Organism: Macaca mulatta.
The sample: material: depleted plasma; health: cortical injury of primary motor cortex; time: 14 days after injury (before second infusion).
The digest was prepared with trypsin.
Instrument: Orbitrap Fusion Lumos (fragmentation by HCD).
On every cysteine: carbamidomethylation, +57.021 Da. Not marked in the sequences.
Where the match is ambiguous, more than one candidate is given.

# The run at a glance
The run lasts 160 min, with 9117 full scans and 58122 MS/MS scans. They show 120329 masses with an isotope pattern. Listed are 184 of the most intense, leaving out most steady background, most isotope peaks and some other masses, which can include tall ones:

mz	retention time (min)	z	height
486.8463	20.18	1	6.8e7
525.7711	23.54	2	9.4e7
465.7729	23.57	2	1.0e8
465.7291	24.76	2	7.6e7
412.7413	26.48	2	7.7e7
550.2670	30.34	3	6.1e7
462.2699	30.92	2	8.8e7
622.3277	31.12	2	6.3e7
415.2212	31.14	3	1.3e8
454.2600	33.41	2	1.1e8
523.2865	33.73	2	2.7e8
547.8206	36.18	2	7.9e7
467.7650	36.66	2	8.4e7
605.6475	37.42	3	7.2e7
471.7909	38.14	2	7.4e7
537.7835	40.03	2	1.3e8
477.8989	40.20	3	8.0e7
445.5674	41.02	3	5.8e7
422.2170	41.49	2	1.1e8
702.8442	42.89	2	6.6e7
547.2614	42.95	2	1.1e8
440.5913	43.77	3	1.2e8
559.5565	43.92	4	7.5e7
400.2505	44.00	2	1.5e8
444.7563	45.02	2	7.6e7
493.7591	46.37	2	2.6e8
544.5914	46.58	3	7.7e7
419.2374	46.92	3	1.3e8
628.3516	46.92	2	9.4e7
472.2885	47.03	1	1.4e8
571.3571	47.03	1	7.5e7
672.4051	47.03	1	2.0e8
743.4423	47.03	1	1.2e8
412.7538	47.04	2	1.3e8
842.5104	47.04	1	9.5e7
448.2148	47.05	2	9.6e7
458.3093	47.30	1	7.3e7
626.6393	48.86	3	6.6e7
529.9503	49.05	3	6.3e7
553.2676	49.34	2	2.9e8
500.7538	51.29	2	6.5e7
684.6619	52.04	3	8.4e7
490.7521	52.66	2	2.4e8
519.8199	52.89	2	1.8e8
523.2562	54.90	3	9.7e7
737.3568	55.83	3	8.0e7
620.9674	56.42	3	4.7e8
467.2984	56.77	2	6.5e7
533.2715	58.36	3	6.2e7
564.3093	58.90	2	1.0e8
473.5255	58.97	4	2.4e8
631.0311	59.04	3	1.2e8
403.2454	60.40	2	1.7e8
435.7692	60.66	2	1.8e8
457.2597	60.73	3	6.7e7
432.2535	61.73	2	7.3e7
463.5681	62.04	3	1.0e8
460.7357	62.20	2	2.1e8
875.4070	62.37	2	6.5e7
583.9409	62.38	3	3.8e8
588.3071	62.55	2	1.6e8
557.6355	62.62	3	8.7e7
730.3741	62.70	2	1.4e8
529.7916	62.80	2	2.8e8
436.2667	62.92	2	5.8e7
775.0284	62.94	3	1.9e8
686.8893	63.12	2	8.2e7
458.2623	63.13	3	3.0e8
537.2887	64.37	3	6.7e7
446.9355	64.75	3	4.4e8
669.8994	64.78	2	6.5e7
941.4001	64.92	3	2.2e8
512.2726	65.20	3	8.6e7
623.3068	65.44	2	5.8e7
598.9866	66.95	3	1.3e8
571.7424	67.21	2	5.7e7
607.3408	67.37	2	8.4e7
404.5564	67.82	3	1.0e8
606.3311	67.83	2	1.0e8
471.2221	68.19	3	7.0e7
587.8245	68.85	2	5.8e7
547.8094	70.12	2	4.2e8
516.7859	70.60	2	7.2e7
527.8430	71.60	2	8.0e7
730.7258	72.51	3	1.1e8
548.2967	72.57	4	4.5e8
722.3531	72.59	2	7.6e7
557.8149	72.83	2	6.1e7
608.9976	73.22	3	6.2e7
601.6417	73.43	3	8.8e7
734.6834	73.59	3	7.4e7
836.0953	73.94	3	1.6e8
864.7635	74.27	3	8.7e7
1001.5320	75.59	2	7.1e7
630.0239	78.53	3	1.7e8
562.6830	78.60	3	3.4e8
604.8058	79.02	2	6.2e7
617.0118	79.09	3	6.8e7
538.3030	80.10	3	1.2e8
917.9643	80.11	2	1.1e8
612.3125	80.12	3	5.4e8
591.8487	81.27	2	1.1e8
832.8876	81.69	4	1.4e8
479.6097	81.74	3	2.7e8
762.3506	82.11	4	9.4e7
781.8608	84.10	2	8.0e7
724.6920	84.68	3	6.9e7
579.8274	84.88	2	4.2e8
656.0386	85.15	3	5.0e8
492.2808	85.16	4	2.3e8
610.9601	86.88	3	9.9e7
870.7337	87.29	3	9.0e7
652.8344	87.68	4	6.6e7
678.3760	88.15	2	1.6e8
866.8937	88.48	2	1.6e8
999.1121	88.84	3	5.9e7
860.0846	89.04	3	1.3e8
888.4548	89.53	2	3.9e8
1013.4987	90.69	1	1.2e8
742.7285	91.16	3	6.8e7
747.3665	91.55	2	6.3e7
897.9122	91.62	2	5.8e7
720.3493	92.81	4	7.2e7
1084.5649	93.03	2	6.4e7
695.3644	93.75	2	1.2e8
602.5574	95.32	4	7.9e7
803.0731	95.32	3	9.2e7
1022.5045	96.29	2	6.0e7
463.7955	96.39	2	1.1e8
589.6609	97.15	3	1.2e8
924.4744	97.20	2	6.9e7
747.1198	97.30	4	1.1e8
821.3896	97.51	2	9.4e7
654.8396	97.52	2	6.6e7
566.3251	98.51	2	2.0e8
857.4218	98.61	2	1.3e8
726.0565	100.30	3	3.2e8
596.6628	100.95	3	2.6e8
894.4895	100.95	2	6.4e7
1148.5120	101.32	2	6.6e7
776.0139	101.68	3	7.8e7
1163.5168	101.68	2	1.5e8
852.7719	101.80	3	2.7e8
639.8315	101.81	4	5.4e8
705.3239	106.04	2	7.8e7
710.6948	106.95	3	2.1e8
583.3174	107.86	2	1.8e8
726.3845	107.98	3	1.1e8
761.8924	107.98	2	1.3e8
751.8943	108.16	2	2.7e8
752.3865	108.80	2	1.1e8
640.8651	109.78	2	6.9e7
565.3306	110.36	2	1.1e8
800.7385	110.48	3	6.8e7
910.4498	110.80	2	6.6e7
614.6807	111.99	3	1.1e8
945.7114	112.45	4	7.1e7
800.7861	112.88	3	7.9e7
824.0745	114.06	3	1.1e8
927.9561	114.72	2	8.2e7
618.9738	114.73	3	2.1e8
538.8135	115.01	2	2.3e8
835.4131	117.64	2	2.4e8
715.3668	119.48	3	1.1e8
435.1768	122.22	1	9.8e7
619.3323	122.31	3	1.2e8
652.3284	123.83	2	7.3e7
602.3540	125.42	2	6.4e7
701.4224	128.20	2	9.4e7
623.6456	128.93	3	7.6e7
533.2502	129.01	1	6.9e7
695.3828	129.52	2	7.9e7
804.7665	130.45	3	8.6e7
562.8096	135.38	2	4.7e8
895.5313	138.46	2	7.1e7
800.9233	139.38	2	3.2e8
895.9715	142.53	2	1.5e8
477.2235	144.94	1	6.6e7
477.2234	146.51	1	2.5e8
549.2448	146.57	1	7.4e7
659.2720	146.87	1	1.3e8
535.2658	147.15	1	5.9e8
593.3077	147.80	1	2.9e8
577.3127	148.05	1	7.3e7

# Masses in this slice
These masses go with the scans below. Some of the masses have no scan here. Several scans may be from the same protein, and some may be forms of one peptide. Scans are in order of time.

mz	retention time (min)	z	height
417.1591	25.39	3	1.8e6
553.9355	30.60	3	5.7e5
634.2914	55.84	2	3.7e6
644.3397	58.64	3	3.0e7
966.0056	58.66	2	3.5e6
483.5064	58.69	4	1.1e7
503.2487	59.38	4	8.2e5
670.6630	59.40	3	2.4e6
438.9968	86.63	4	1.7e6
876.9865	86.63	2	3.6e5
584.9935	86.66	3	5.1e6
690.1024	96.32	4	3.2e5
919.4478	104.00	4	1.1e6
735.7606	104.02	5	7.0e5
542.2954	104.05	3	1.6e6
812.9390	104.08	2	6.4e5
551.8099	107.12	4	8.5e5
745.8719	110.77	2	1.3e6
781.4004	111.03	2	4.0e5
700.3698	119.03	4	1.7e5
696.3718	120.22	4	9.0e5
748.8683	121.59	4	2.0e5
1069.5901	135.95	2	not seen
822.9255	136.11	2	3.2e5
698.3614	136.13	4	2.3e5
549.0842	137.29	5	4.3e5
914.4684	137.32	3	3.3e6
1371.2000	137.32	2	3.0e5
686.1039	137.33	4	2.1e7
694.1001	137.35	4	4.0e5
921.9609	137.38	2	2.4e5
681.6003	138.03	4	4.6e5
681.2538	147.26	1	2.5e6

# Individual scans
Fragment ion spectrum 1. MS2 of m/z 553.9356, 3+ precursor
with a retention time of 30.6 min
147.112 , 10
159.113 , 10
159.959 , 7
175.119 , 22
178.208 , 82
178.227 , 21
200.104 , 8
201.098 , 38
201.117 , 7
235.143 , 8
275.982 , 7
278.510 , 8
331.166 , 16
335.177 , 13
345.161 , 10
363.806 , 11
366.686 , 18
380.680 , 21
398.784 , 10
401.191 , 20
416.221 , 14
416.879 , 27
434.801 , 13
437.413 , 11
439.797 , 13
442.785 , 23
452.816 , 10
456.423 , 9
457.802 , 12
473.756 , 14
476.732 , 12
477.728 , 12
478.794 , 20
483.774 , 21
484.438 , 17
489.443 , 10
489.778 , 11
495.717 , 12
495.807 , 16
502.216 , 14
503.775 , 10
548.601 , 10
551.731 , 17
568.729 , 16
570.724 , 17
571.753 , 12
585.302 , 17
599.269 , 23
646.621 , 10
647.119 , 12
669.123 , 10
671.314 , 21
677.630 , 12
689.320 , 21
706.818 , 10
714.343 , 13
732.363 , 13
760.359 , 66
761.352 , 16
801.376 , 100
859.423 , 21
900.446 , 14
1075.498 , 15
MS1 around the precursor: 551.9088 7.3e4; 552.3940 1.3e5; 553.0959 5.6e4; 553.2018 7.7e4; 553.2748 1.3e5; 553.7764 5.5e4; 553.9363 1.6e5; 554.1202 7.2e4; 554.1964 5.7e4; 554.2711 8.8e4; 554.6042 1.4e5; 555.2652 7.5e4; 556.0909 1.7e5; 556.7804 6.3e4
Identified fragments:
147.112: y1 +K
585.302: y5
714.343: y6 +E
801.376: y7 +S
401.191: y7^2+
900.446: y8 +V
689.320: b5
345.161: b5^2+
760.359: b6 +A
380.680: b6^2+
859.423: b7 +V
1075.498: b9 +SE
671.314: b11^2+ +HE
706.818: b12^2+ +A
477.728: y9-NH3^2+
159.113: a2
732.363: a6
Leading candidate: SVRWCAVSEHEATK (99%)

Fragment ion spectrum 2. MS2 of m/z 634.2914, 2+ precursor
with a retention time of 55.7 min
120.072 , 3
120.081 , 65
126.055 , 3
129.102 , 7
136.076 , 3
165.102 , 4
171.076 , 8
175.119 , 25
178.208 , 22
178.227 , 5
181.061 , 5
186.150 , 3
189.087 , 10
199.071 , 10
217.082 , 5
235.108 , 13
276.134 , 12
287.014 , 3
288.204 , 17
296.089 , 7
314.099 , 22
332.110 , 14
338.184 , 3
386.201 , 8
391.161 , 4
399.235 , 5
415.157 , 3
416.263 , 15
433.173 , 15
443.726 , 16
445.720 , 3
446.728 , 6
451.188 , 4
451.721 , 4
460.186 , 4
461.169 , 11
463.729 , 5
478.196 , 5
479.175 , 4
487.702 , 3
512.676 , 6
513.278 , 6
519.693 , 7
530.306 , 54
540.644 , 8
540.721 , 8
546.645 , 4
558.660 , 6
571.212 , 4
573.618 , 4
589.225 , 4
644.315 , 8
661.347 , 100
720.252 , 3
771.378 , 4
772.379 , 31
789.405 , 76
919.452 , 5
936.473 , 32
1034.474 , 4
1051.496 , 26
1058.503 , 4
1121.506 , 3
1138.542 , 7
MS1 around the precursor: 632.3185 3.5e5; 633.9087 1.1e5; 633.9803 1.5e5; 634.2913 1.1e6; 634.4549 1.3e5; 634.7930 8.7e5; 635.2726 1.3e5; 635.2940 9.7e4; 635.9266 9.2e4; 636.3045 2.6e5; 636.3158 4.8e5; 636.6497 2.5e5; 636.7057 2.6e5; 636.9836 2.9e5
Identified fragments: -
Leading candidate: no confident match

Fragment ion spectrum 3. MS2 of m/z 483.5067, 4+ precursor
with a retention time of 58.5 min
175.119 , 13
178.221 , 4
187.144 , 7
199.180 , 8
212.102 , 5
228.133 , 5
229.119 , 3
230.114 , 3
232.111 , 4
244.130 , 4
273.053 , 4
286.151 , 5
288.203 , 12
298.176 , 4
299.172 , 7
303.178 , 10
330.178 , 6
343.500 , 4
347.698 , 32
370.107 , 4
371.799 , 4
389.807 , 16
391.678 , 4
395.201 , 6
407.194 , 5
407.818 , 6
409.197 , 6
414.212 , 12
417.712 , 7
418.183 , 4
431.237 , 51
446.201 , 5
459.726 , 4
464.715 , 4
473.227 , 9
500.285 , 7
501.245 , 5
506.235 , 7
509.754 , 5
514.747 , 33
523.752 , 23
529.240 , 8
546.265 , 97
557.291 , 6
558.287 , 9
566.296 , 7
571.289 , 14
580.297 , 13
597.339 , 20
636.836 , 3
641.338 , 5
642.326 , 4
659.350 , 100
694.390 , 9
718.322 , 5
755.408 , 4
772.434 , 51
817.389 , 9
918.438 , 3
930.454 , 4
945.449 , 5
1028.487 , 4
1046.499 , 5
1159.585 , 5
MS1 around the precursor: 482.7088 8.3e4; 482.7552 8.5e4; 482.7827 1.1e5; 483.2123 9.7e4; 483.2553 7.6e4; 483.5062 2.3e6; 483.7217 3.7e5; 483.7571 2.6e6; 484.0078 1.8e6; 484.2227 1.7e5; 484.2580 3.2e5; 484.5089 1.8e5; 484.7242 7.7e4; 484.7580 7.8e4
Identified fragments:
175.119: y1 +R
303.178: y2 +Q
431.237: y3 +Q
546.265: y4 +D
659.350: y5 +L
330.178: y5^2+
772.434: y6 +L
244.130: b2 +KD
558.287: b5 +KAD
718.322: b6 +C
817.389: b7 +V
409.197: b7^2+
945.449: b8 +Q
473.227: b8^2+
1046.499: b9 +T
523.752: b9^2+
1159.585: b10 +L
580.297: b10^2+
636.836: b11^2+ +L
286.151: y2-NH3
414.212: y3-NH3
529.240: y4-NH3
641.338: y5-H2O
642.326: y5-NH3
755.408: y6-NH3
464.715: b8-NH3^2+
1028.487: b9-H2O
514.747: b9-H2O^2+
571.289: b10-H2O^2+
212.102: QT-H2O internal
228.133: VQ internal
229.119: LD internal
230.114: QT internal
Leading candidate: KDKADCVQTLLLDQQR (99%)

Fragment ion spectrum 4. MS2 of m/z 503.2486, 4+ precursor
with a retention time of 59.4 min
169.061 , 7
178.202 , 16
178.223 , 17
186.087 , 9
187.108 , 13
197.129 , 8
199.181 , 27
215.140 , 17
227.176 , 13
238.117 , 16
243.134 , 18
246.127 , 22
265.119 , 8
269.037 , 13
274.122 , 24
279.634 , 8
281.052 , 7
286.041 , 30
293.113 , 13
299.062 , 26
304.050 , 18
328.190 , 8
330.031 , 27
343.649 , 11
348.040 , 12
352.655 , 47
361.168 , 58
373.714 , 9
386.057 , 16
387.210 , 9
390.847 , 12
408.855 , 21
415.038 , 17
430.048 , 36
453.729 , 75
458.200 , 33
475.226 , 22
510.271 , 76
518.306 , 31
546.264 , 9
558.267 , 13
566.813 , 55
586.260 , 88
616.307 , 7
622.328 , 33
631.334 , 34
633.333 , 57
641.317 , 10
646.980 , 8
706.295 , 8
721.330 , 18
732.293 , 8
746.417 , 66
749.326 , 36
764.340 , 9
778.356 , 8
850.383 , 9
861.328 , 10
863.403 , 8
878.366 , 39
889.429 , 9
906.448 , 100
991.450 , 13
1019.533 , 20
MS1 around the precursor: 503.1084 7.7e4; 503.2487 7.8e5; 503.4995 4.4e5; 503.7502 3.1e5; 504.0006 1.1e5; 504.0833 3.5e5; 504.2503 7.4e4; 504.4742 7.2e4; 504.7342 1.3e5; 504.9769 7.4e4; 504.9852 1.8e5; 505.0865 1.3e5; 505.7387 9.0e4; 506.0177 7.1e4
Identified fragments:
518.306: y4
633.333: y5 +D
746.417: y6 +L
373.714: y6^2+
906.448: y7 +C
453.729: y7^2+
1019.533: y8 +L
510.271: y8^2+
566.813: y9^2+ +L
631.334: y10^2+ +E
646.980: y15^3+
458.200: b4
586.260: b5 +Q
749.326: b6 +Y
878.366: b7 +E
991.450: b8 +L
616.307: y5-NH3
889.429: y7-NH3
622.328: y10-H2O^2+
169.061: b2-H2O
732.293: b6-NH3
558.267: a5
721.330: a6
199.181: LL-CO internal
215.140: EL-CO internal
227.176: LL internal
243.134: EL internal
246.127: LC-CO internal
265.119: YE-CO internal
274.122: LC internal
293.113: YE internal
387.210: LLC internal
Leading candidate: ADRDQYELLCLDNTRK (99%)

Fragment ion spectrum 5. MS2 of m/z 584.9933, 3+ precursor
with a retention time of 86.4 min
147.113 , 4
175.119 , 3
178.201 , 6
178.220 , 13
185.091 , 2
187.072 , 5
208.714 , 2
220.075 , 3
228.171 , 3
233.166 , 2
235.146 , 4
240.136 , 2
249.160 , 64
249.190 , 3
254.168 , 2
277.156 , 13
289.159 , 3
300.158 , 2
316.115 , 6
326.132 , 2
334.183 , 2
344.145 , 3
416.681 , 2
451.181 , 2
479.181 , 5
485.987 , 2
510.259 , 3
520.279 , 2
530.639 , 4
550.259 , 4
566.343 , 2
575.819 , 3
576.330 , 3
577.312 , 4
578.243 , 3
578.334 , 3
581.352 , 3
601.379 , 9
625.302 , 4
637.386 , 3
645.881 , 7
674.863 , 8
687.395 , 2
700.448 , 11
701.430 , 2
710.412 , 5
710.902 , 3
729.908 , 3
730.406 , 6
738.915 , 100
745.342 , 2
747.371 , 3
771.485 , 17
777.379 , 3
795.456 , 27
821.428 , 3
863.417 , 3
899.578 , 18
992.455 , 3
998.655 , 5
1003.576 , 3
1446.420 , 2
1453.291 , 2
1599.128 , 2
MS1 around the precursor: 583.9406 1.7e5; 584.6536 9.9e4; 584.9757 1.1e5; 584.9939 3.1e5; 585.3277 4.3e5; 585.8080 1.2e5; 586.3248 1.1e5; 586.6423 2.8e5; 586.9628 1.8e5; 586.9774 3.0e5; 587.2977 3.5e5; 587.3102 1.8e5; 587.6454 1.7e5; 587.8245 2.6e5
Identified fragments:
147.113: y1 +K
601.379: y5
700.448: y6 +V
771.485: y7 +A
899.578: y8 +K
998.655: y9 +V
645.881: y11^2+ +EY
738.915: y13^2+ +GE
795.456: y14^2+ +L
530.639: y14^3+
277.156: b2 +YL
729.908: y13-H2O^2+
730.406: y13-NH3^2+
249.160: a2
187.072: GE internal
228.171: VK internal
300.158: LGE internal
316.115: GEE internal
479.181: GEEY internal
520.279: EYVK internal
Leading candidate: YLGEEYVKAVANLRK (99%)

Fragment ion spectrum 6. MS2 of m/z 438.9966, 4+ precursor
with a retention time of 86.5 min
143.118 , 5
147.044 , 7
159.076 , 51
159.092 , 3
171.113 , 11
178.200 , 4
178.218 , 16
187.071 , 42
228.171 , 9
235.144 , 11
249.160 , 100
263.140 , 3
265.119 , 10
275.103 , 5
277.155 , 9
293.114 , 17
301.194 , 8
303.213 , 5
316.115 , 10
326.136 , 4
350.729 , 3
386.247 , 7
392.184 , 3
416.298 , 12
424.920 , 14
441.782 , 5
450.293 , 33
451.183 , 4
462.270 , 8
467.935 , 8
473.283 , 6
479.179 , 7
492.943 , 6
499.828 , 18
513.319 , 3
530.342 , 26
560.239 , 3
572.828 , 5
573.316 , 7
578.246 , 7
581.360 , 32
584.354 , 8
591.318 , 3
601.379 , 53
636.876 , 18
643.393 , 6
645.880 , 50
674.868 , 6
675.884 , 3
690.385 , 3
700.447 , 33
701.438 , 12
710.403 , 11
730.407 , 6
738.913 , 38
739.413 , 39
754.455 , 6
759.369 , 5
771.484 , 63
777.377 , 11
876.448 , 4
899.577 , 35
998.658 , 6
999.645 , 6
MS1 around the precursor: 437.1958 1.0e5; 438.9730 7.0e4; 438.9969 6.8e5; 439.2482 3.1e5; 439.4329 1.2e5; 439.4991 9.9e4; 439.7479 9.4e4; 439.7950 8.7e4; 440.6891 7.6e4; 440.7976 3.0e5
The same neutral mass as scan 5, in a different charge state and at about the same time. Recurring here: scan 5's b2, y5, y6, y7, y8, y9, y11^2+ and y13^2+.
Identified fragments:
303.213: y2 +RK
416.298: y3 +L
530.342: y4 +N
601.379: y5 +A
301.194: y5^2+
700.447: y6 +V
350.729: y6^2+
771.484: y7 +A
386.247: y7^2+
899.577: y8 +K
450.293: y8^2+
998.658: y9 +V
499.828: y9^2+
581.360: y10^2+ +Y
645.880: y11^2+ +E
710.403: y12^2+ +E
738.913: y13^2+ +G
492.943: y13^3+
277.155: b2 +YL
513.319: y4-NH3
584.354: y5-NH3
754.455: y7-NH3
441.782: y8-NH3^2+
636.876: y11-H2O^2+
730.407: y13-NH3^2+
249.160: a2
143.118: LG-CO internal
159.076: GE-CO internal
171.113: LG internal
187.071: GE internal
228.171: VK internal
235.144: YV-CO internal
263.140: YV internal
265.119: EY-CO internal
275.103: EY-H2O internal
293.114: EY internal
316.115: GEE internal
392.184: EYV internal
462.270: YVKA internal
479.179: GEEY internal
739.413: y13^2+ isotope
Leading candidate: YLGEEYVKAVANLRK (99%)

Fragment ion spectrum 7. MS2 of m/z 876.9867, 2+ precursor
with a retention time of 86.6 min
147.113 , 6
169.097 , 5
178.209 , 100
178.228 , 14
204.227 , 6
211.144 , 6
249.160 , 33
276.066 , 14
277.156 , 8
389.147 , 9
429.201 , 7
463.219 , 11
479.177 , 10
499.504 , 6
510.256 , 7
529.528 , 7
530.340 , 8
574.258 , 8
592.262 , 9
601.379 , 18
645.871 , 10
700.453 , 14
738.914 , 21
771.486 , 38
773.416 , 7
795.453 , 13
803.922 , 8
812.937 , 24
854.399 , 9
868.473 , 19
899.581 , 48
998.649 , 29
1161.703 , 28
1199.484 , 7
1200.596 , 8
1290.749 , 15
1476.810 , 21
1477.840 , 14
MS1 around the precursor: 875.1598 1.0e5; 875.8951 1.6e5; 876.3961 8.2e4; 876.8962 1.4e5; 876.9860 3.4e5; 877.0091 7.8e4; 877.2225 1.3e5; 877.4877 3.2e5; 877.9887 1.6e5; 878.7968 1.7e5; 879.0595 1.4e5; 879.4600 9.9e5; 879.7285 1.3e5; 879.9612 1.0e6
The same neutral mass as scan 5, in a different charge state and at about the same time. The peaks in common include that scan's y5, y6, y7, y8, y9, y11^2+, y13^2+ and y14^2+.
Identified fragments:
147.113: y1 +K
530.340: y4 +NLR
601.379: y5 +A
700.453: y6 +V
771.486: y7 +A
899.581: y8 +K
998.649: y9 +V
1161.703: y10 +Y
1290.749: y11 +E
645.871: y11^2+
1476.810: y13 +GE
738.914: y13^2+
795.453: y14^2+ +L
277.156: b2 +YL
463.219: b4 +GE
592.262: b5 +E
854.399: b7 +YV
803.922: b14^2+
574.258: b5-H2O
249.160: a2
868.473: precursor-NH3^2+
429.201: LGEE internal
479.177: GEEY internal
Leading candidate: YLGEEYVKAVANLRK (99%)

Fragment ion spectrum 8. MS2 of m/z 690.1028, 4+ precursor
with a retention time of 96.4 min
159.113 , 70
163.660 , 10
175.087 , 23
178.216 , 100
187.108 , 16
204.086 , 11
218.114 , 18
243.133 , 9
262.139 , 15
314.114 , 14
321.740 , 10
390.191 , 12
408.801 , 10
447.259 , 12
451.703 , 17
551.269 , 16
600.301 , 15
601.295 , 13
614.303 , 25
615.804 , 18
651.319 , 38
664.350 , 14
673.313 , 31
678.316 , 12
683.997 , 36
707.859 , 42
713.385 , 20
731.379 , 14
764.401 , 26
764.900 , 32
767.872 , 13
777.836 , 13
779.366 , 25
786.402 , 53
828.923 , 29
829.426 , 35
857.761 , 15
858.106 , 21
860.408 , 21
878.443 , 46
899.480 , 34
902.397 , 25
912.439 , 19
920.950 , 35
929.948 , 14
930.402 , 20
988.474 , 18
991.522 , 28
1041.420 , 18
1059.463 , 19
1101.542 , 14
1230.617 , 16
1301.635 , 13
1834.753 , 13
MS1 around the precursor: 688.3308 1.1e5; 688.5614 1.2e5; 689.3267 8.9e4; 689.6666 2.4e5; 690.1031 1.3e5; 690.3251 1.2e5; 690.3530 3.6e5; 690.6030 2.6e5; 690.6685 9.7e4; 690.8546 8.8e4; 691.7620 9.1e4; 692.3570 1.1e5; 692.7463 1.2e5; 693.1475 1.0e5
Identified fragments:
262.139: y2 +DK
447.259: y4 +GK
731.379: y6 +HF
988.474: y8 +QE
1301.635: y11 +NQA
651.319: y11^2+
707.859: y12^2+ +L
764.401: y13^2+ +L
828.923: y14^2+ +E
929.948: y15^2+ +W(+15.99)
857.761: y22^3+
187.108: b2 +SV
673.313: b7
786.402: b8 +L
899.480: b9 +I
1101.542: b10 +W(+15.99)
1230.617: b11 +E
615.804: b11^2+
713.385: y6-H2O
920.950: y15-H2O^2+
159.113: a2
243.133: EL internal
764.900: y13^2+ isotope
829.426: y14^2+ isotope
Leading candidate: SVGGKEDLIW(+15.99)ELLNQAQEHFGKDK (90%)

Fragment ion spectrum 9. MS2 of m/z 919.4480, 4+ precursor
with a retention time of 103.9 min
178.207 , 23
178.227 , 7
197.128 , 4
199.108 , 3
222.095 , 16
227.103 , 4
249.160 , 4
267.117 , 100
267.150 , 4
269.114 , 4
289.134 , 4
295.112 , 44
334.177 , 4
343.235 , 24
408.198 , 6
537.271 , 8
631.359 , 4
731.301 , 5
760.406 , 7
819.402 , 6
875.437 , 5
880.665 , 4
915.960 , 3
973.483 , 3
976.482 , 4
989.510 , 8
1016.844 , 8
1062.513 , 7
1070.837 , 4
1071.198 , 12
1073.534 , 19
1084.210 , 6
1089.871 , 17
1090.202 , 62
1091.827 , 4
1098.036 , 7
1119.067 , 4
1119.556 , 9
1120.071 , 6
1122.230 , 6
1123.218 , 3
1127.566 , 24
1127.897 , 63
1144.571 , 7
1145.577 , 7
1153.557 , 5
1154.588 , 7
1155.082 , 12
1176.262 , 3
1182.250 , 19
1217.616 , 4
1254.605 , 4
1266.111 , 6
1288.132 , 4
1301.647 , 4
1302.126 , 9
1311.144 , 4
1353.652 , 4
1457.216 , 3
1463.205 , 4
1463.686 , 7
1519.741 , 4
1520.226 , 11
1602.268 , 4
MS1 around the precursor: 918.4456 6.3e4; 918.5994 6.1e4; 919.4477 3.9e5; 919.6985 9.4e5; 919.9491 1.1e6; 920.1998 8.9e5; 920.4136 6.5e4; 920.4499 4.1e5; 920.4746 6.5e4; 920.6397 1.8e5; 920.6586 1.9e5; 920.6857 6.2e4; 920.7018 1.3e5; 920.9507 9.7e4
Identified fragments:
343.235: y3 +PVK
631.359: y5 +CK
760.406: y6 +E
875.437: y7 +D
976.482: y8 +T
1073.534: y9 +P
537.271: y9^2+
1144.571: y10 +A
973.483: y25^3+
1089.871: y28^3+ +GYE
1127.566: y29^3+ +L
295.112: b2 +MY
408.198: b3 +L
1266.111: b21^2+
1353.652: y12-NH3
267.117: a2
197.128: PV internal
199.108: PT internal
227.103: PE internal
289.134: CK internal
334.177: YLG internal
731.301: PTDECK internal
1090.202: y28^3+ isotope
1127.897: y29^3+ isotope
1145.577: y10 isotope
Leading candidate: MYLGYEYITAIRNLREGTCPEAPTDECKPVK (90%)

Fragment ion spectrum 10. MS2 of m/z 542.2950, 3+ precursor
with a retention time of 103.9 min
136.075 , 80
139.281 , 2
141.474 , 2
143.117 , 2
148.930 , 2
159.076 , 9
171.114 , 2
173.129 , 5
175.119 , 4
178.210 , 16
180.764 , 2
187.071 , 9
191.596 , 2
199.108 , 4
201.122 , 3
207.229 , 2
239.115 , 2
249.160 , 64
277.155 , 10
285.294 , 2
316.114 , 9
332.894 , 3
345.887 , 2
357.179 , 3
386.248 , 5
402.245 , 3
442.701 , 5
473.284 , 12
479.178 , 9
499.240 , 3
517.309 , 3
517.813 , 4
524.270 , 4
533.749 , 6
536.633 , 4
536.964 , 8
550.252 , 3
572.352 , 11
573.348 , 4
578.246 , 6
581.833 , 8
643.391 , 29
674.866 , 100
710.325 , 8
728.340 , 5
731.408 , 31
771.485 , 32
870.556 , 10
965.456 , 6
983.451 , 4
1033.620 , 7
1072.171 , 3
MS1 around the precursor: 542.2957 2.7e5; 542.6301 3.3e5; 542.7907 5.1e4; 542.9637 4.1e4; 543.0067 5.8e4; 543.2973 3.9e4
Compared with scan 6, the neutral mass is about 128.09 Da lighter. Recurring here: that scan's b2. Moved by the same mass: that scan's y2 to 175.119 (y1 here), y4 to 402.245 (y3 here), y5 to 473.284 (y4 here), y6 to 572.352 (y5 here), y7 to 643.391 (y6 here).
Identified fragments:
175.119: y1 +R
402.245: y3 +NL
473.284: y4 +A
572.352: y5 +V
643.391: y6 +A
771.485: y7 +K
386.248: y7^2+
870.556: y8 +V
1033.620: y9 +Y
517.309: y9^2+
581.833: y10^2+ +E
674.866: y12^2+ +GE
731.408: y13^2+ +L
277.155: b2 +YL
965.456: b8-NH3
249.160: a2
143.117: LG-CO internal
159.076: GE-CO internal
171.114: LG internal
187.071: GE internal
316.114: GEE internal
479.178: GEEY internal
136.075: immonium Y
517.813: y9^2+ isotope
Leading candidate: YLGEEYVKAVANLR (99%)

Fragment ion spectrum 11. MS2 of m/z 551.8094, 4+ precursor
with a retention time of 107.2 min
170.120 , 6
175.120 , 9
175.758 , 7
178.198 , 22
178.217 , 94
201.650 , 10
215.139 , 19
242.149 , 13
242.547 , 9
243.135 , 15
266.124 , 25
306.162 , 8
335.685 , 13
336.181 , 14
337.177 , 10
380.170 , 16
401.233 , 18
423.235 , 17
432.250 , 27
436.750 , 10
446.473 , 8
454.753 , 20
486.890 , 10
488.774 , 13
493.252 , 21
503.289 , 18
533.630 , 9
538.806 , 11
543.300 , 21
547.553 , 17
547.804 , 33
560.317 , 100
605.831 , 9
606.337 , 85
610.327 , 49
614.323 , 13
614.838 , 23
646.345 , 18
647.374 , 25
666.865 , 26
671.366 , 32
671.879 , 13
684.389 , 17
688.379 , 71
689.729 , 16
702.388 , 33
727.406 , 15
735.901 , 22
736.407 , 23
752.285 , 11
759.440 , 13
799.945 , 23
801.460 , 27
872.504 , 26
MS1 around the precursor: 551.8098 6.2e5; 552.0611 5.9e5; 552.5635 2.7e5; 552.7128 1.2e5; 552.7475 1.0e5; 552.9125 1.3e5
Identified fragments:
175.120: y1 +R
432.250: y3 +KE
503.289: y4 +A
560.317: y5 +G
688.379: y6 +Q
801.460: y7 +L
401.233: y7^2+
872.504: y8 +A
436.750: y8^2+
614.838: y11^2+ +QDL
671.366: y12^2+ +L
735.901: y13^2+ +E
799.945: y14^2+ +K
533.630: y14^3+
689.729: y18^3+
266.124: b2 +HQ
380.170: b3 +N
493.252: b4 +L
606.337: b5 +L
488.774: b8^2+ +KEL
610.327: b10^2+ +QD
666.865: b11^2+ +L
702.388: b12^2+ +A
335.685: y6-H2O^2+
336.181: y6-NH3^2+
605.831: y11-H2O^2+
423.235: b7-H2O^2+
547.553: precursor-NH3^4+
215.139: EL-CO internal
242.149: LQ internal
243.135: EL internal
547.804: precursor-NH3^4+ isotope
736.407: y13^2+ isotope
Leading candidate: HQNLLKELQDLALQGAKER (99%)

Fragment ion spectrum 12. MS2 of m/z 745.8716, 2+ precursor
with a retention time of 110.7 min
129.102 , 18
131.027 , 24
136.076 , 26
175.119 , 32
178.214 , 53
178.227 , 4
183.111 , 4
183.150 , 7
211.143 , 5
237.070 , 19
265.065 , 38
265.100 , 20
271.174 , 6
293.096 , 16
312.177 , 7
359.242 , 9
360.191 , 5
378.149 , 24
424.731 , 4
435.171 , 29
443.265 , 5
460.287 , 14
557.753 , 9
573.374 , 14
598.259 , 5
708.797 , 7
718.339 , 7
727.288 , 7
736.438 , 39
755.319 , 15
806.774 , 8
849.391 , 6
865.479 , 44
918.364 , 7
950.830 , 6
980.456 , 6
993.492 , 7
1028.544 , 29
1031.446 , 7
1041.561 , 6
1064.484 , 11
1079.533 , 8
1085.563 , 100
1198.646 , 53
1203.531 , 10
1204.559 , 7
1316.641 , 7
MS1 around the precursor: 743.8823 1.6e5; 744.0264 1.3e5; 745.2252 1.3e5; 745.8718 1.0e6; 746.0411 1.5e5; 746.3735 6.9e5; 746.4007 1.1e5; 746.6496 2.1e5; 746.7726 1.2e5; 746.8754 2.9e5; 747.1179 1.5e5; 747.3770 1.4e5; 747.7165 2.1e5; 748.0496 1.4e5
Identified fragments: -
Leading candidate: unidentified

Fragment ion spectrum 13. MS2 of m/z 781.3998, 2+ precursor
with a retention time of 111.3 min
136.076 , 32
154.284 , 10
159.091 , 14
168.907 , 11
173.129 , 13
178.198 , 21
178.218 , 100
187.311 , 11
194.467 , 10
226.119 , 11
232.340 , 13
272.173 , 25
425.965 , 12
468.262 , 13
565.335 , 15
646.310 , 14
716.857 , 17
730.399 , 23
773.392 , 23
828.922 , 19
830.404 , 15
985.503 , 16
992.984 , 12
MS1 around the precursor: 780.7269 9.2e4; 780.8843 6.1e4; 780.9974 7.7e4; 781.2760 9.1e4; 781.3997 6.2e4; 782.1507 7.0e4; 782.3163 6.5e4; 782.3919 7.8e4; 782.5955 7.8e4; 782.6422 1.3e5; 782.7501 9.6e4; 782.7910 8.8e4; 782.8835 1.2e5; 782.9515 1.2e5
Identified fragments: -
Leading candidate: no reliable match

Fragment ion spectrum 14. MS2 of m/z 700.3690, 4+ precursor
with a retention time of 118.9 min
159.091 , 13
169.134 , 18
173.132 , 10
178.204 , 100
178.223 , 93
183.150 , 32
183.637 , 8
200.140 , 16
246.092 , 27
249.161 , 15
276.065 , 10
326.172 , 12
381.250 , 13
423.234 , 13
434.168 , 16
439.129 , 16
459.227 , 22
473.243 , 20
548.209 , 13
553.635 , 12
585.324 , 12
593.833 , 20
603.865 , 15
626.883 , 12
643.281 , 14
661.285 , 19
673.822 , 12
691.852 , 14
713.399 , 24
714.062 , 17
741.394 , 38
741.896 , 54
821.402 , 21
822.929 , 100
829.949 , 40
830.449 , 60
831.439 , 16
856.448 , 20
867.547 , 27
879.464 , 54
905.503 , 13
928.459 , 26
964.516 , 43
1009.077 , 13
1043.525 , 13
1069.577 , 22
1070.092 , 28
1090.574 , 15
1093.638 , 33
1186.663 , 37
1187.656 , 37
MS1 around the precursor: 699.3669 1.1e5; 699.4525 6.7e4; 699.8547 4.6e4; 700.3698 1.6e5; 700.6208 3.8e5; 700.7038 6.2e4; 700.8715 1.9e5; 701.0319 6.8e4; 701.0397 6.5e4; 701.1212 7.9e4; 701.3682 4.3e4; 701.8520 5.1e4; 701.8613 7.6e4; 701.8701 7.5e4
Identified fragments:
867.547: y7
1093.638: y9 +PE
603.865: y10^2+ +L
741.394: y12^2+ +CD
822.929: y13^2+ +Y
879.464: y14^2+ +L
964.516: y16^2+ +GL
1069.577: y18^2+ +PI
713.399: y18^3+
434.168: b4
548.209: b5 +N
661.285: b6 +I
928.459: b9 +PIG
643.281: b6-H2O
326.172: DLP internal
381.250: IPIG internal
439.129: YCD internal
159.091: immonium W
741.896: y12^2+ isotope
Leading candidate: SAGW(+31.99)NIPIGLLYCDLPEPRKPLEK (35%) / other (65%)

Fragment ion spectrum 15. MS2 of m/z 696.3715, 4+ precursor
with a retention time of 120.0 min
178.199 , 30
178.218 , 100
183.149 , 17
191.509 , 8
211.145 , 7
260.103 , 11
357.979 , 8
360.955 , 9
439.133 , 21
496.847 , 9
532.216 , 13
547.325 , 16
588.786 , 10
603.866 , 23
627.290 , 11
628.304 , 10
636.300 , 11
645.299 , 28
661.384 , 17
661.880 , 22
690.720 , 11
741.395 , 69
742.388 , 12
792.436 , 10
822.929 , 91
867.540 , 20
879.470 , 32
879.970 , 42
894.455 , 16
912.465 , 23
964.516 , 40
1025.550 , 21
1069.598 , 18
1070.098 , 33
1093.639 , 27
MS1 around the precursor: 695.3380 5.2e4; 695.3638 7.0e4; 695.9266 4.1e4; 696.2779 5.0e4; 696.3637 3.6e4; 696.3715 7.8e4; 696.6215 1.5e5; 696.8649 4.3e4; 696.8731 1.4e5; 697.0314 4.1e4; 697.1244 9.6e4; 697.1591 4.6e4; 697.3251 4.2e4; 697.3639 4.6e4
Identified fragments:
867.540: y7
1093.639: y9 +PE
547.325: y9^2+
603.866: y10^2+ +L
661.384: y11^2+ +D
741.395: y12^2+ +C
822.929: y13^2+ +Y
879.470: y14^2+ +L
964.516: y16^2+ +GL
1069.598: y18^2+ +PI
532.216: b5
645.299: b6 +I
912.465: b9 +PIG
1025.550: b10 +L
627.290: b6-H2O
894.455: b9-H2O
183.149: IP-CO internal
211.145: IP internal
260.103: GW(+15.99) internal
439.133: YCD internal
661.880: y11^2+ isotope
879.970: y14^2+ isotope
1070.098: y18^2+ isotope
Leading candidate: SAGW(+15.99)NIPIGLLYCDLPEPRKPLEK (35%) / other (65%)

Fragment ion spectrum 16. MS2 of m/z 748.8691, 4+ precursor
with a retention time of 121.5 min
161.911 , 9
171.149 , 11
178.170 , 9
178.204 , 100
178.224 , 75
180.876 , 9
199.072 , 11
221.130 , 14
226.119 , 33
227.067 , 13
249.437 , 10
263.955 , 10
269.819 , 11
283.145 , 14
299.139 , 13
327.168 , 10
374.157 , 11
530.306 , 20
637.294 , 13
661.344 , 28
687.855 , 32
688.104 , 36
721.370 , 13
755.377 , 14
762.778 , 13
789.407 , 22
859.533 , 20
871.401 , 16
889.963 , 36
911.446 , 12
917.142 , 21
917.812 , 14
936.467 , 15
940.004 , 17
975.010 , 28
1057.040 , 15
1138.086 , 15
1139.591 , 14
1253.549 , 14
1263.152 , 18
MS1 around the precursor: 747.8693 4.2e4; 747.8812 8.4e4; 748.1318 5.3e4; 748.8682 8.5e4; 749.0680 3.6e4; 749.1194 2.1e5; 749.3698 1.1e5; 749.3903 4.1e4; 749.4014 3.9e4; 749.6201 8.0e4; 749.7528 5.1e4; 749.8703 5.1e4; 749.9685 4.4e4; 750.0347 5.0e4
Identified fragments:
530.306: y4
661.344: y5 +M
789.407: y6 +Q
936.467: y7 +F
1253.549: y10 +DSD
755.377: y12^2+ +KK
889.963: y15^2+ +AVV
975.010: y17^2+ +AV
1138.086: y19^2+ +YY
227.067: b2-H2O
327.168: PQT internal
637.294: PQTFY internal
Leading candidate: EDPQTFYYAVAVVKKDSDFQMNQLR (90%)

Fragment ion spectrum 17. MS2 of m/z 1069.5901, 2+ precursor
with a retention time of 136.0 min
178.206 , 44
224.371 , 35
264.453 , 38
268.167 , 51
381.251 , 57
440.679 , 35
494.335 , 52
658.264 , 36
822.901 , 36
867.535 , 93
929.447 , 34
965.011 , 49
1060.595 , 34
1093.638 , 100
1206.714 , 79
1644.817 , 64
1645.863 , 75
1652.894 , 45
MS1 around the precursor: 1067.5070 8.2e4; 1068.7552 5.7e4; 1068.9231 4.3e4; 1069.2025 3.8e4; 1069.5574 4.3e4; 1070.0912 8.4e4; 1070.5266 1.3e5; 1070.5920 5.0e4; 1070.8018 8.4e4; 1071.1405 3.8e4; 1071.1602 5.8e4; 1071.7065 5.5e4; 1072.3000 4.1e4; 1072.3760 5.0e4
Identified fragments:
867.535: y7
1093.638: y9 +PE
1206.714: y10 +L
1644.817: y13 +YCD
268.167: b3 +PIG
381.251: b4 +L
494.335: b5 +L
1652.894: b14
1060.595: precursor-H2O^2+
Leading candidate: PIGLLYCDLPEPRKPLEK (90%)

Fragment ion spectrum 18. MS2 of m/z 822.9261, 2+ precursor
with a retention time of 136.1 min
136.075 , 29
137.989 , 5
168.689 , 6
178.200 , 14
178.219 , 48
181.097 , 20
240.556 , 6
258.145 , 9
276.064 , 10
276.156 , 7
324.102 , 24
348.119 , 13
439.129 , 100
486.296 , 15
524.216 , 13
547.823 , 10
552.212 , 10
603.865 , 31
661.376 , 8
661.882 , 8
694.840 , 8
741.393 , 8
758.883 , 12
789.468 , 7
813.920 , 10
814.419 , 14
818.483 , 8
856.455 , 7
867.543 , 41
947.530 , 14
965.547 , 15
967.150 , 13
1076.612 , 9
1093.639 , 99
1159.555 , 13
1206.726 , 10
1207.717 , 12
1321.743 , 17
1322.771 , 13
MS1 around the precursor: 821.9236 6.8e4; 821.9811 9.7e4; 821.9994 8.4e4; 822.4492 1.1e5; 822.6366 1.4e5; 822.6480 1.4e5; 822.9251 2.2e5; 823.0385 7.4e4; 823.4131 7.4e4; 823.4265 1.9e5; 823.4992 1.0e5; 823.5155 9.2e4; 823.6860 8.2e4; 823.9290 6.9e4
Against scan 17, this peptide measures about 493.33 Da lighter. The peaks in common include scan 17's y7, y9 and y10. Moved by the same mass: that scan's b14 to 1159.555 (b9 here).
Identified fragments:
276.156: y2 +EK
486.296: y4 +PL
867.543: y7 +PRK
1093.639: y9 +PE
1206.726: y10 +L
603.865: y10^2+
1321.743: y11 +D
661.376: y11^2+
741.393: y12^2+ +C
324.102: b2 +YC
439.129: b3 +D
552.212: b4 +L
1159.555: b9
258.145: y2-H2O
1076.612: y9-NH3
524.216: a4
813.920: precursor-H2O^2+
814.419: precursor-NH3^2+
276.064: CD internal
136.075: immonium Y
661.882: y11^2+ isotope
Leading candidate: YCDLPEPRKPLEK (99%)

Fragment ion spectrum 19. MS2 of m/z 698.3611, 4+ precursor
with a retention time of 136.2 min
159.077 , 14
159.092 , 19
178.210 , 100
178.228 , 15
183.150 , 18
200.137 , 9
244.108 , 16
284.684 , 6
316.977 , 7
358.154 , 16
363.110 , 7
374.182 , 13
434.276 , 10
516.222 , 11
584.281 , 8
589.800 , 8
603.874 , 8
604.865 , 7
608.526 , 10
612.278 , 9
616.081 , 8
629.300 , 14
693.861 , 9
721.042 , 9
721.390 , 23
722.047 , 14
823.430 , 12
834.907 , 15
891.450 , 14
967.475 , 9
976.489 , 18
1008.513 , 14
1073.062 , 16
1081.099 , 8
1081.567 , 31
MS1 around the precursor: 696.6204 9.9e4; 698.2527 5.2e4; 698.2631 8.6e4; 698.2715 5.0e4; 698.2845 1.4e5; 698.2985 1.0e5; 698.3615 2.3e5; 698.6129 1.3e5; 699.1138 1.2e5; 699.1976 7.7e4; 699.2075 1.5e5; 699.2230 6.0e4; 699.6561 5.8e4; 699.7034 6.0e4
Identified fragments:
434.276: y7^2+
603.874: y10^2+ +LPE
834.907: y13^2+ +YCD(+23.96)
891.450: y14^2+ +L
976.489: y16^2+ +GL
1081.567: y18^2+ +PI
721.390: y18^3+
159.077: b2 +SA
516.222: b5 +GWN
629.300: b6 +I
1073.062: y18-NH3^2+
612.278: b6-NH3
693.861: precursor-H2O^4+
244.108: GW internal
358.154: GWN internal
159.092: immonium W
Leading candidate: SAGWNIPIGLLYCDLPEPRKPLEK with an aluminium ion in place of three protons (+23.958 Da); the site is not settled (40%) / other (60%)

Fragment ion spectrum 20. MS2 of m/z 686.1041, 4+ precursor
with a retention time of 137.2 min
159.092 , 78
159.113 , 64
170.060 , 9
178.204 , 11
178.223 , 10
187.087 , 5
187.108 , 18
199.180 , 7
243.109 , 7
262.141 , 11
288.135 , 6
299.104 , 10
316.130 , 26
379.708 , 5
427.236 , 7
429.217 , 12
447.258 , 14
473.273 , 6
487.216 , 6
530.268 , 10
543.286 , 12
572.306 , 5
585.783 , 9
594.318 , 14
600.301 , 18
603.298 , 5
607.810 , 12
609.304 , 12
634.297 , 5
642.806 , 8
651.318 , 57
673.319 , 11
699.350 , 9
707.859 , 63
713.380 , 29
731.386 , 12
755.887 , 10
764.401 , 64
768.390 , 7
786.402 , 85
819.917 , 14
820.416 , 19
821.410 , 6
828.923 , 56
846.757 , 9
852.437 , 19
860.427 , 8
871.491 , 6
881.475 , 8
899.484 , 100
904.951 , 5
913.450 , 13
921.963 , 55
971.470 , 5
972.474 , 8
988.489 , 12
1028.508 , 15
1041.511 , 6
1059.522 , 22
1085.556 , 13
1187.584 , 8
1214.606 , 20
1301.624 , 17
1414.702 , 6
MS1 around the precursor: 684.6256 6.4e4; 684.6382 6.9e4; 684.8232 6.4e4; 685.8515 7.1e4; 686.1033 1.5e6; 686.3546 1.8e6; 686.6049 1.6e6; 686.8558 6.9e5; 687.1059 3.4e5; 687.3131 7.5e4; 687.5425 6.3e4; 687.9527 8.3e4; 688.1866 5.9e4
Against scan 8, the neutral mass is about 15.99 Da lighter. Recurring here: scan 8's y4, y6, y8, y11, y11^2+, y12^2+, y13^2+ and y14^2+. Shifted by that mass, divided by the ion's charge: scan 8's b10 to 1085.556, b11 to 1214.606, b11^2+ to 607.810, y15^2+ to 921.963, y22^3+ to 852.437.
Identified fragments:
262.141: y2 +DK
447.258: y4 +GK
731.386: y6 +HF
860.427: y7 +E
988.489: y8 +Q
1059.522: y9 +A
530.268: y9^2+
1187.584: y10 +Q
1301.624: y11 +N
651.318: y11^2+
1414.702: y12 +L
707.859: y12^2+
764.401: y13^2+ +L
828.923: y14^2+ +E
921.963: y15^2+ +W
852.437: y22^3+
187.108: b2 +SV
673.319: b7
786.402: b8 +L
899.484: b9 +I
1085.556: b10 +W
543.286: b10^2+
1214.606: b11 +E
607.810: b11^2+
713.380: y6-H2O
971.470: y8-NH3
1041.511: y9-H2O
585.783: y10-NH3^2+
642.806: y11-NH3^2+
699.350: y12-NH3^2+
755.887: y13-NH3^2+
819.917: y14-H2O^2+
820.416: y14-NH3^2+
913.450: y15-NH3^2+
768.390: b8-H2O
881.475: b9-H2O
159.113: a2
871.491: a9
243.109: NQ internal
288.135: WE-CO internal
316.130: WE internal
429.217: IWE internal
159.092: immonium W
Leading candidate: SVGGKEDLIWELLNQAQEHFGKDK (99%)

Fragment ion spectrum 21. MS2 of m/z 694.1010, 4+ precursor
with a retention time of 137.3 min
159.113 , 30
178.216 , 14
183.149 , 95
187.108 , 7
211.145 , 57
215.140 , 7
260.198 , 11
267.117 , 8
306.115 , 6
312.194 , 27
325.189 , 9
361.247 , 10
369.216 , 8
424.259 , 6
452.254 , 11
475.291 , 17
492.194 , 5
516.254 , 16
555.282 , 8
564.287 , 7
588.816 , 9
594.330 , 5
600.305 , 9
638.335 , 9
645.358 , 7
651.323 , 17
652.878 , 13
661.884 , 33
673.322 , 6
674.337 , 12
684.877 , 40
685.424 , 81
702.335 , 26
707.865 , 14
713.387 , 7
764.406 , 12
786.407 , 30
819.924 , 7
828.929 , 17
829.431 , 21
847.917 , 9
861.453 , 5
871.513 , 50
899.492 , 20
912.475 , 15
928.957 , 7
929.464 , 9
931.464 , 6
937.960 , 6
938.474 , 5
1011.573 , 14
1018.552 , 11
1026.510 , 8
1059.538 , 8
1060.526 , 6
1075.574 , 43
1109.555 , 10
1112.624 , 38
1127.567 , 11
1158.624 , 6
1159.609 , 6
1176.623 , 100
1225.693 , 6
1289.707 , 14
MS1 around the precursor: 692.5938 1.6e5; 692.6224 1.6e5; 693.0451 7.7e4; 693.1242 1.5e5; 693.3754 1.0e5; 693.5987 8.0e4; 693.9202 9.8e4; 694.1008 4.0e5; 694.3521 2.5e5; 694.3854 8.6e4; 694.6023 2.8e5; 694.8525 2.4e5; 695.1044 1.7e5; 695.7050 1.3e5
Identified fragments:
594.330: y5
1059.538: y9
651.323: y11^2+ +NQ
707.865: y12^2+ +L
764.406: y13^2+ +L
828.929: y14^2+ +E
937.960: y15^2+ +W(+31.99)
187.108: b2 +SV
673.322: b7
786.407: b8 +L
899.492: b9 +I
713.387: y6-H2O
819.924: y14-H2O^2+
928.957: y15-H2O^2+
159.113: a2
829.431: y14^2+ isotope
929.464: y15-H2O^2+ isotope
Leading candidate: SVGGKEDLIW(+31.99)ELLNQAQEHFGKDK (40%) / other (60%)

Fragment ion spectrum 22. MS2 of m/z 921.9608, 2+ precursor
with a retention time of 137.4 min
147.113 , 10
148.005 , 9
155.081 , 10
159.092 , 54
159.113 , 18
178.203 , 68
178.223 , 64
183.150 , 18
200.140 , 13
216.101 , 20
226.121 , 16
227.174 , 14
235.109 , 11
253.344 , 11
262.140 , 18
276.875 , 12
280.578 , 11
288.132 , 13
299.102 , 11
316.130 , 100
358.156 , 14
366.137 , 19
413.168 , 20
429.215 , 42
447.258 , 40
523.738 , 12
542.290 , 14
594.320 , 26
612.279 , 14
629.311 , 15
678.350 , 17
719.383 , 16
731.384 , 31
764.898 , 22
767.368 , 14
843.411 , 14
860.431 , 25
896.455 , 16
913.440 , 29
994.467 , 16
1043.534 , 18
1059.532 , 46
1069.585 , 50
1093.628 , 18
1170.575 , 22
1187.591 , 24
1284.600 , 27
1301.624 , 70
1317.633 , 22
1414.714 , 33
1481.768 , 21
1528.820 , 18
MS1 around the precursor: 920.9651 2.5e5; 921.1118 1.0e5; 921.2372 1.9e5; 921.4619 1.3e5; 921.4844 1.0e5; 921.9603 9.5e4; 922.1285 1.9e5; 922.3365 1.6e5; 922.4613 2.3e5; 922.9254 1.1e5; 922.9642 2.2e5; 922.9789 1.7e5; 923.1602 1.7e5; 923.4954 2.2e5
Relative to scan 20, the neutral mass is about 898.48 Da lighter. The peaks in common include that scan's y2, y4, y6, y7, y9, y10, y11 and y12. Moved by the same mass: scan 20's b11 to 316.130 (b2 here).
Identified fragments:
147.113: y1 +K
262.140: y2 +D
447.258: y4 +GK
594.320: y5 +F
731.384: y6 +H
860.431: y7 +E
1059.532: y9 +AQ
1187.591: y10 +Q
1301.624: y11 +N
1414.714: y12 +L
316.130: b2 +WE
429.215: b3 +L
542.290: b4 +L
843.411: y7-NH3
1170.575: y10-NH3
1284.600: y11-NH3
767.368: b6-NH3
288.132: a2
913.440: precursor-NH3^2+
159.092: immonium W
Leading candidate: WELLNQAQEHFGKDK (99%)

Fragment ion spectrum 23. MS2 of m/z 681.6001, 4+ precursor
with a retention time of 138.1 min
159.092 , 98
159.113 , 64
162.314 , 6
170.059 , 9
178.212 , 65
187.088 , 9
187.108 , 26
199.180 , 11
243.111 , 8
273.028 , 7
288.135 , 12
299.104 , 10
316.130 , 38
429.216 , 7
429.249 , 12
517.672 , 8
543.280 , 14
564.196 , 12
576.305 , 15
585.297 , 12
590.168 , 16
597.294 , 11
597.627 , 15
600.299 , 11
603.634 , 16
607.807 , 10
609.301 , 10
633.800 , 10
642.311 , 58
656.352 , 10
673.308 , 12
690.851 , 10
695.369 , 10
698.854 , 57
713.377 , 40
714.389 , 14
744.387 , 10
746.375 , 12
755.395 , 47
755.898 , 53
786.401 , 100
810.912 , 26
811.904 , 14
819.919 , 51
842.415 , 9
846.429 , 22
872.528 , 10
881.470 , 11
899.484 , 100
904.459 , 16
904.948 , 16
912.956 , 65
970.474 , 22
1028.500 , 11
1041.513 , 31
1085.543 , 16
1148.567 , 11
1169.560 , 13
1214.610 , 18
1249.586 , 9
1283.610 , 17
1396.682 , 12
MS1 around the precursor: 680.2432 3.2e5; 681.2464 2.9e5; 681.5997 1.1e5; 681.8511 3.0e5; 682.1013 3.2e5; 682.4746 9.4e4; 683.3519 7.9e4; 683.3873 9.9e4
Compared with scan 20, this peptide measures about 18.02 Da lighter. Recurring here: scan 20's b2, b7, b8, b9, b10^2+, b11 and b11^2+. Moved by the same mass: that scan's y6 to 713.377, y7 to 842.415, y8 to 970.474, y9 to 1041.513, y10 to 1169.560.
Identified fragments:
576.305: y5
713.377: y6 +H
842.415: y7 +E
970.474: y8 +Q
1041.513: y9 +A
1169.560: y10 +Q
585.297: y10^2+
1283.610: y11 +N
642.311: y11^2+
1396.682: y12 +L
698.854: y12^2+
755.395: y13^2+ +L
819.919: y14^2+ +E
912.956: y15^2+ +W
846.429: y22^3+
187.108: b2 +SV
429.249: b5 +GGK
673.308: b7 +ED
786.401: b8 +L
899.484: b9 +I
543.280: b10^2+ +W
1214.610: b11 +E
607.807: b11^2+
695.369: y6-H2O
633.800: y11-NH3^2+
810.912: y14-H2O^2+
904.459: y15-NH3^2+
881.470: b9-H2O
159.113: a2
243.111: NQ internal
288.135: WE-CO internal
316.130: WE internal
429.216: IWE internal
159.092: immonium W
755.898: y13^2+ isotope
Leading candidate: SVGGKEDLIWELLNQAQEHFGKD(-18.01)K (85%) / other (15%)

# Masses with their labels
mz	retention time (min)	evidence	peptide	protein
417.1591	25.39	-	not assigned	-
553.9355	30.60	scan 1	SVRWCAVSEHEATK	Serotransferrin (A0A5K1UJL3)
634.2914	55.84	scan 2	not assigned	-
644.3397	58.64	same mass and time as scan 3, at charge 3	KDKADCVQTLLLDQQR	a variant or close relative of Serotransferrin (A0A5K1UJL3)
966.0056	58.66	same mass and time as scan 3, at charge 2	KDKADCVQTLLLDQQR	a variant or close relative of Serotransferrin (A0A5K1UJL3)
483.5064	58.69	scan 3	KDKADCVQTLLLDQQR	a variant or close relative of Serotransferrin (A0A5K1UJL3)
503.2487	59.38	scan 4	ADRDQYELLCLDNTRK	Serotransferrin (A0A5K1UJL3)
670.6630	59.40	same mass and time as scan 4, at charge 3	ADRDQYELLCLDNTRK	Serotransferrin (A0A5K1UJL3)
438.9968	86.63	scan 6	YLGEEYVKAVANLRK	a variant or close relative of Serotransferrin (A0A5K1UJL3)
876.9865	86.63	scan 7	YLGEEYVKAVANLRK	a variant or close relative of Serotransferrin (A0A5K1UJL3)
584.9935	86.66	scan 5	YLGEEYVKAVANLRK	a variant or close relative of Serotransferrin (A0A5K1UJL3)
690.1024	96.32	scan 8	SVGGKEDLIW(+15.99)ELLNQAQEHFGKDK	Serotransferrin (A0A5K1UJL3)
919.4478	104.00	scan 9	MYLGYEYITAIRNLREGTCPEAPTDECKPVK	Serotransferrin (A0A5K1UJL3)
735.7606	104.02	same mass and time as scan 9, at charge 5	MYLGYEYITAIRNLREGTCPEAPTDECKPVK	Serotransferrin (A0A5K1UJL3)
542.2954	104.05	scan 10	YLGEEYVKAVANLR	a variant or close relative of Serotransferrin (A0A5K1UJL3)
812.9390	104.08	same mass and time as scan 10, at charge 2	YLGEEYVKAVANLR	a variant or close relative of Serotransferrin (A0A5K1UJL3)
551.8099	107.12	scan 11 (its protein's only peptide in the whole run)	HQNLLKELQDLALQGAKER	CHGA (rests on one peptide)
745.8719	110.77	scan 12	not assigned	-
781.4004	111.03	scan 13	not assigned	-
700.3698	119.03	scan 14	SAGW(+31.99)NIPIGLLYCDLPEPRKPLEK (only a guess)	Serotransferrin (A0A5K1UJL3), if the peptide is right
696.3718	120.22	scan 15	SAGW(+15.99)NIPIGLLYCDLPEPRKPLEK (only a guess)	Serotransferrin (A0A5K1UJL3), if the peptide is right
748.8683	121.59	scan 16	EDPQTFYYAVAVVKKDSDFQMNQLR	Serotransferrin (A0A5K1UJL3)
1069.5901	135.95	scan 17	PIGLLYCDLPEPRKPLEK	Serotransferrin (A0A5K1UJL3)
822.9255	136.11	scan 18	YCDLPEPRKPLEK	Serotransferrin (A0A5K1UJL3)
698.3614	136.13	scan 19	SAGWNIPIGLLYCDLPEPRKPLEK with an aluminium ion in place of three protons (+23.958 Da) (unlocalised) (only a guess)	Serotransferrin (A0A5K1UJL3), if the peptide is right
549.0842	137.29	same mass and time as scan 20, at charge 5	SVGGKEDLIWELLNQAQEHFGKDK	Serotransferrin (A0A5K1UJL3)
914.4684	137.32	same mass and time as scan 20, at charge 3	SVGGKEDLIWELLNQAQEHFGKDK	Serotransferrin (A0A5K1UJL3)
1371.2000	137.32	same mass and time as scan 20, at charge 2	SVGGKEDLIWELLNQAQEHFGKDK	Serotransferrin (A0A5K1UJL3)
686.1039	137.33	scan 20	SVGGKEDLIWELLNQAQEHFGKDK	Serotransferrin (A0A5K1UJL3)
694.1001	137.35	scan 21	SVGGKEDLIW(+31.99)ELLNQAQEHFGKDK (only a guess)	Serotransferrin (A0A5K1UJL3), if the peptide is right
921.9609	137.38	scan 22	WELLNQAQEHFGKDK	Serotransferrin (A0A5K1UJL3)
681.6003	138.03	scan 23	SVGGKEDLIWELLNQAQEHFGKD(-18.01)K	Serotransferrin (A0A5K1UJL3)
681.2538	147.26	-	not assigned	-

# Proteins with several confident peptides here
- Scans 1, 3, 4, 5, 6, 7, 8, 9, 10, 16, 17, 18, 20, 22 and 23: 11 peptides of Serotransferrin (TF, A0A5K1UJL3) or of its close relatives. Scans 14, 15, 19 and 21 may belong here too.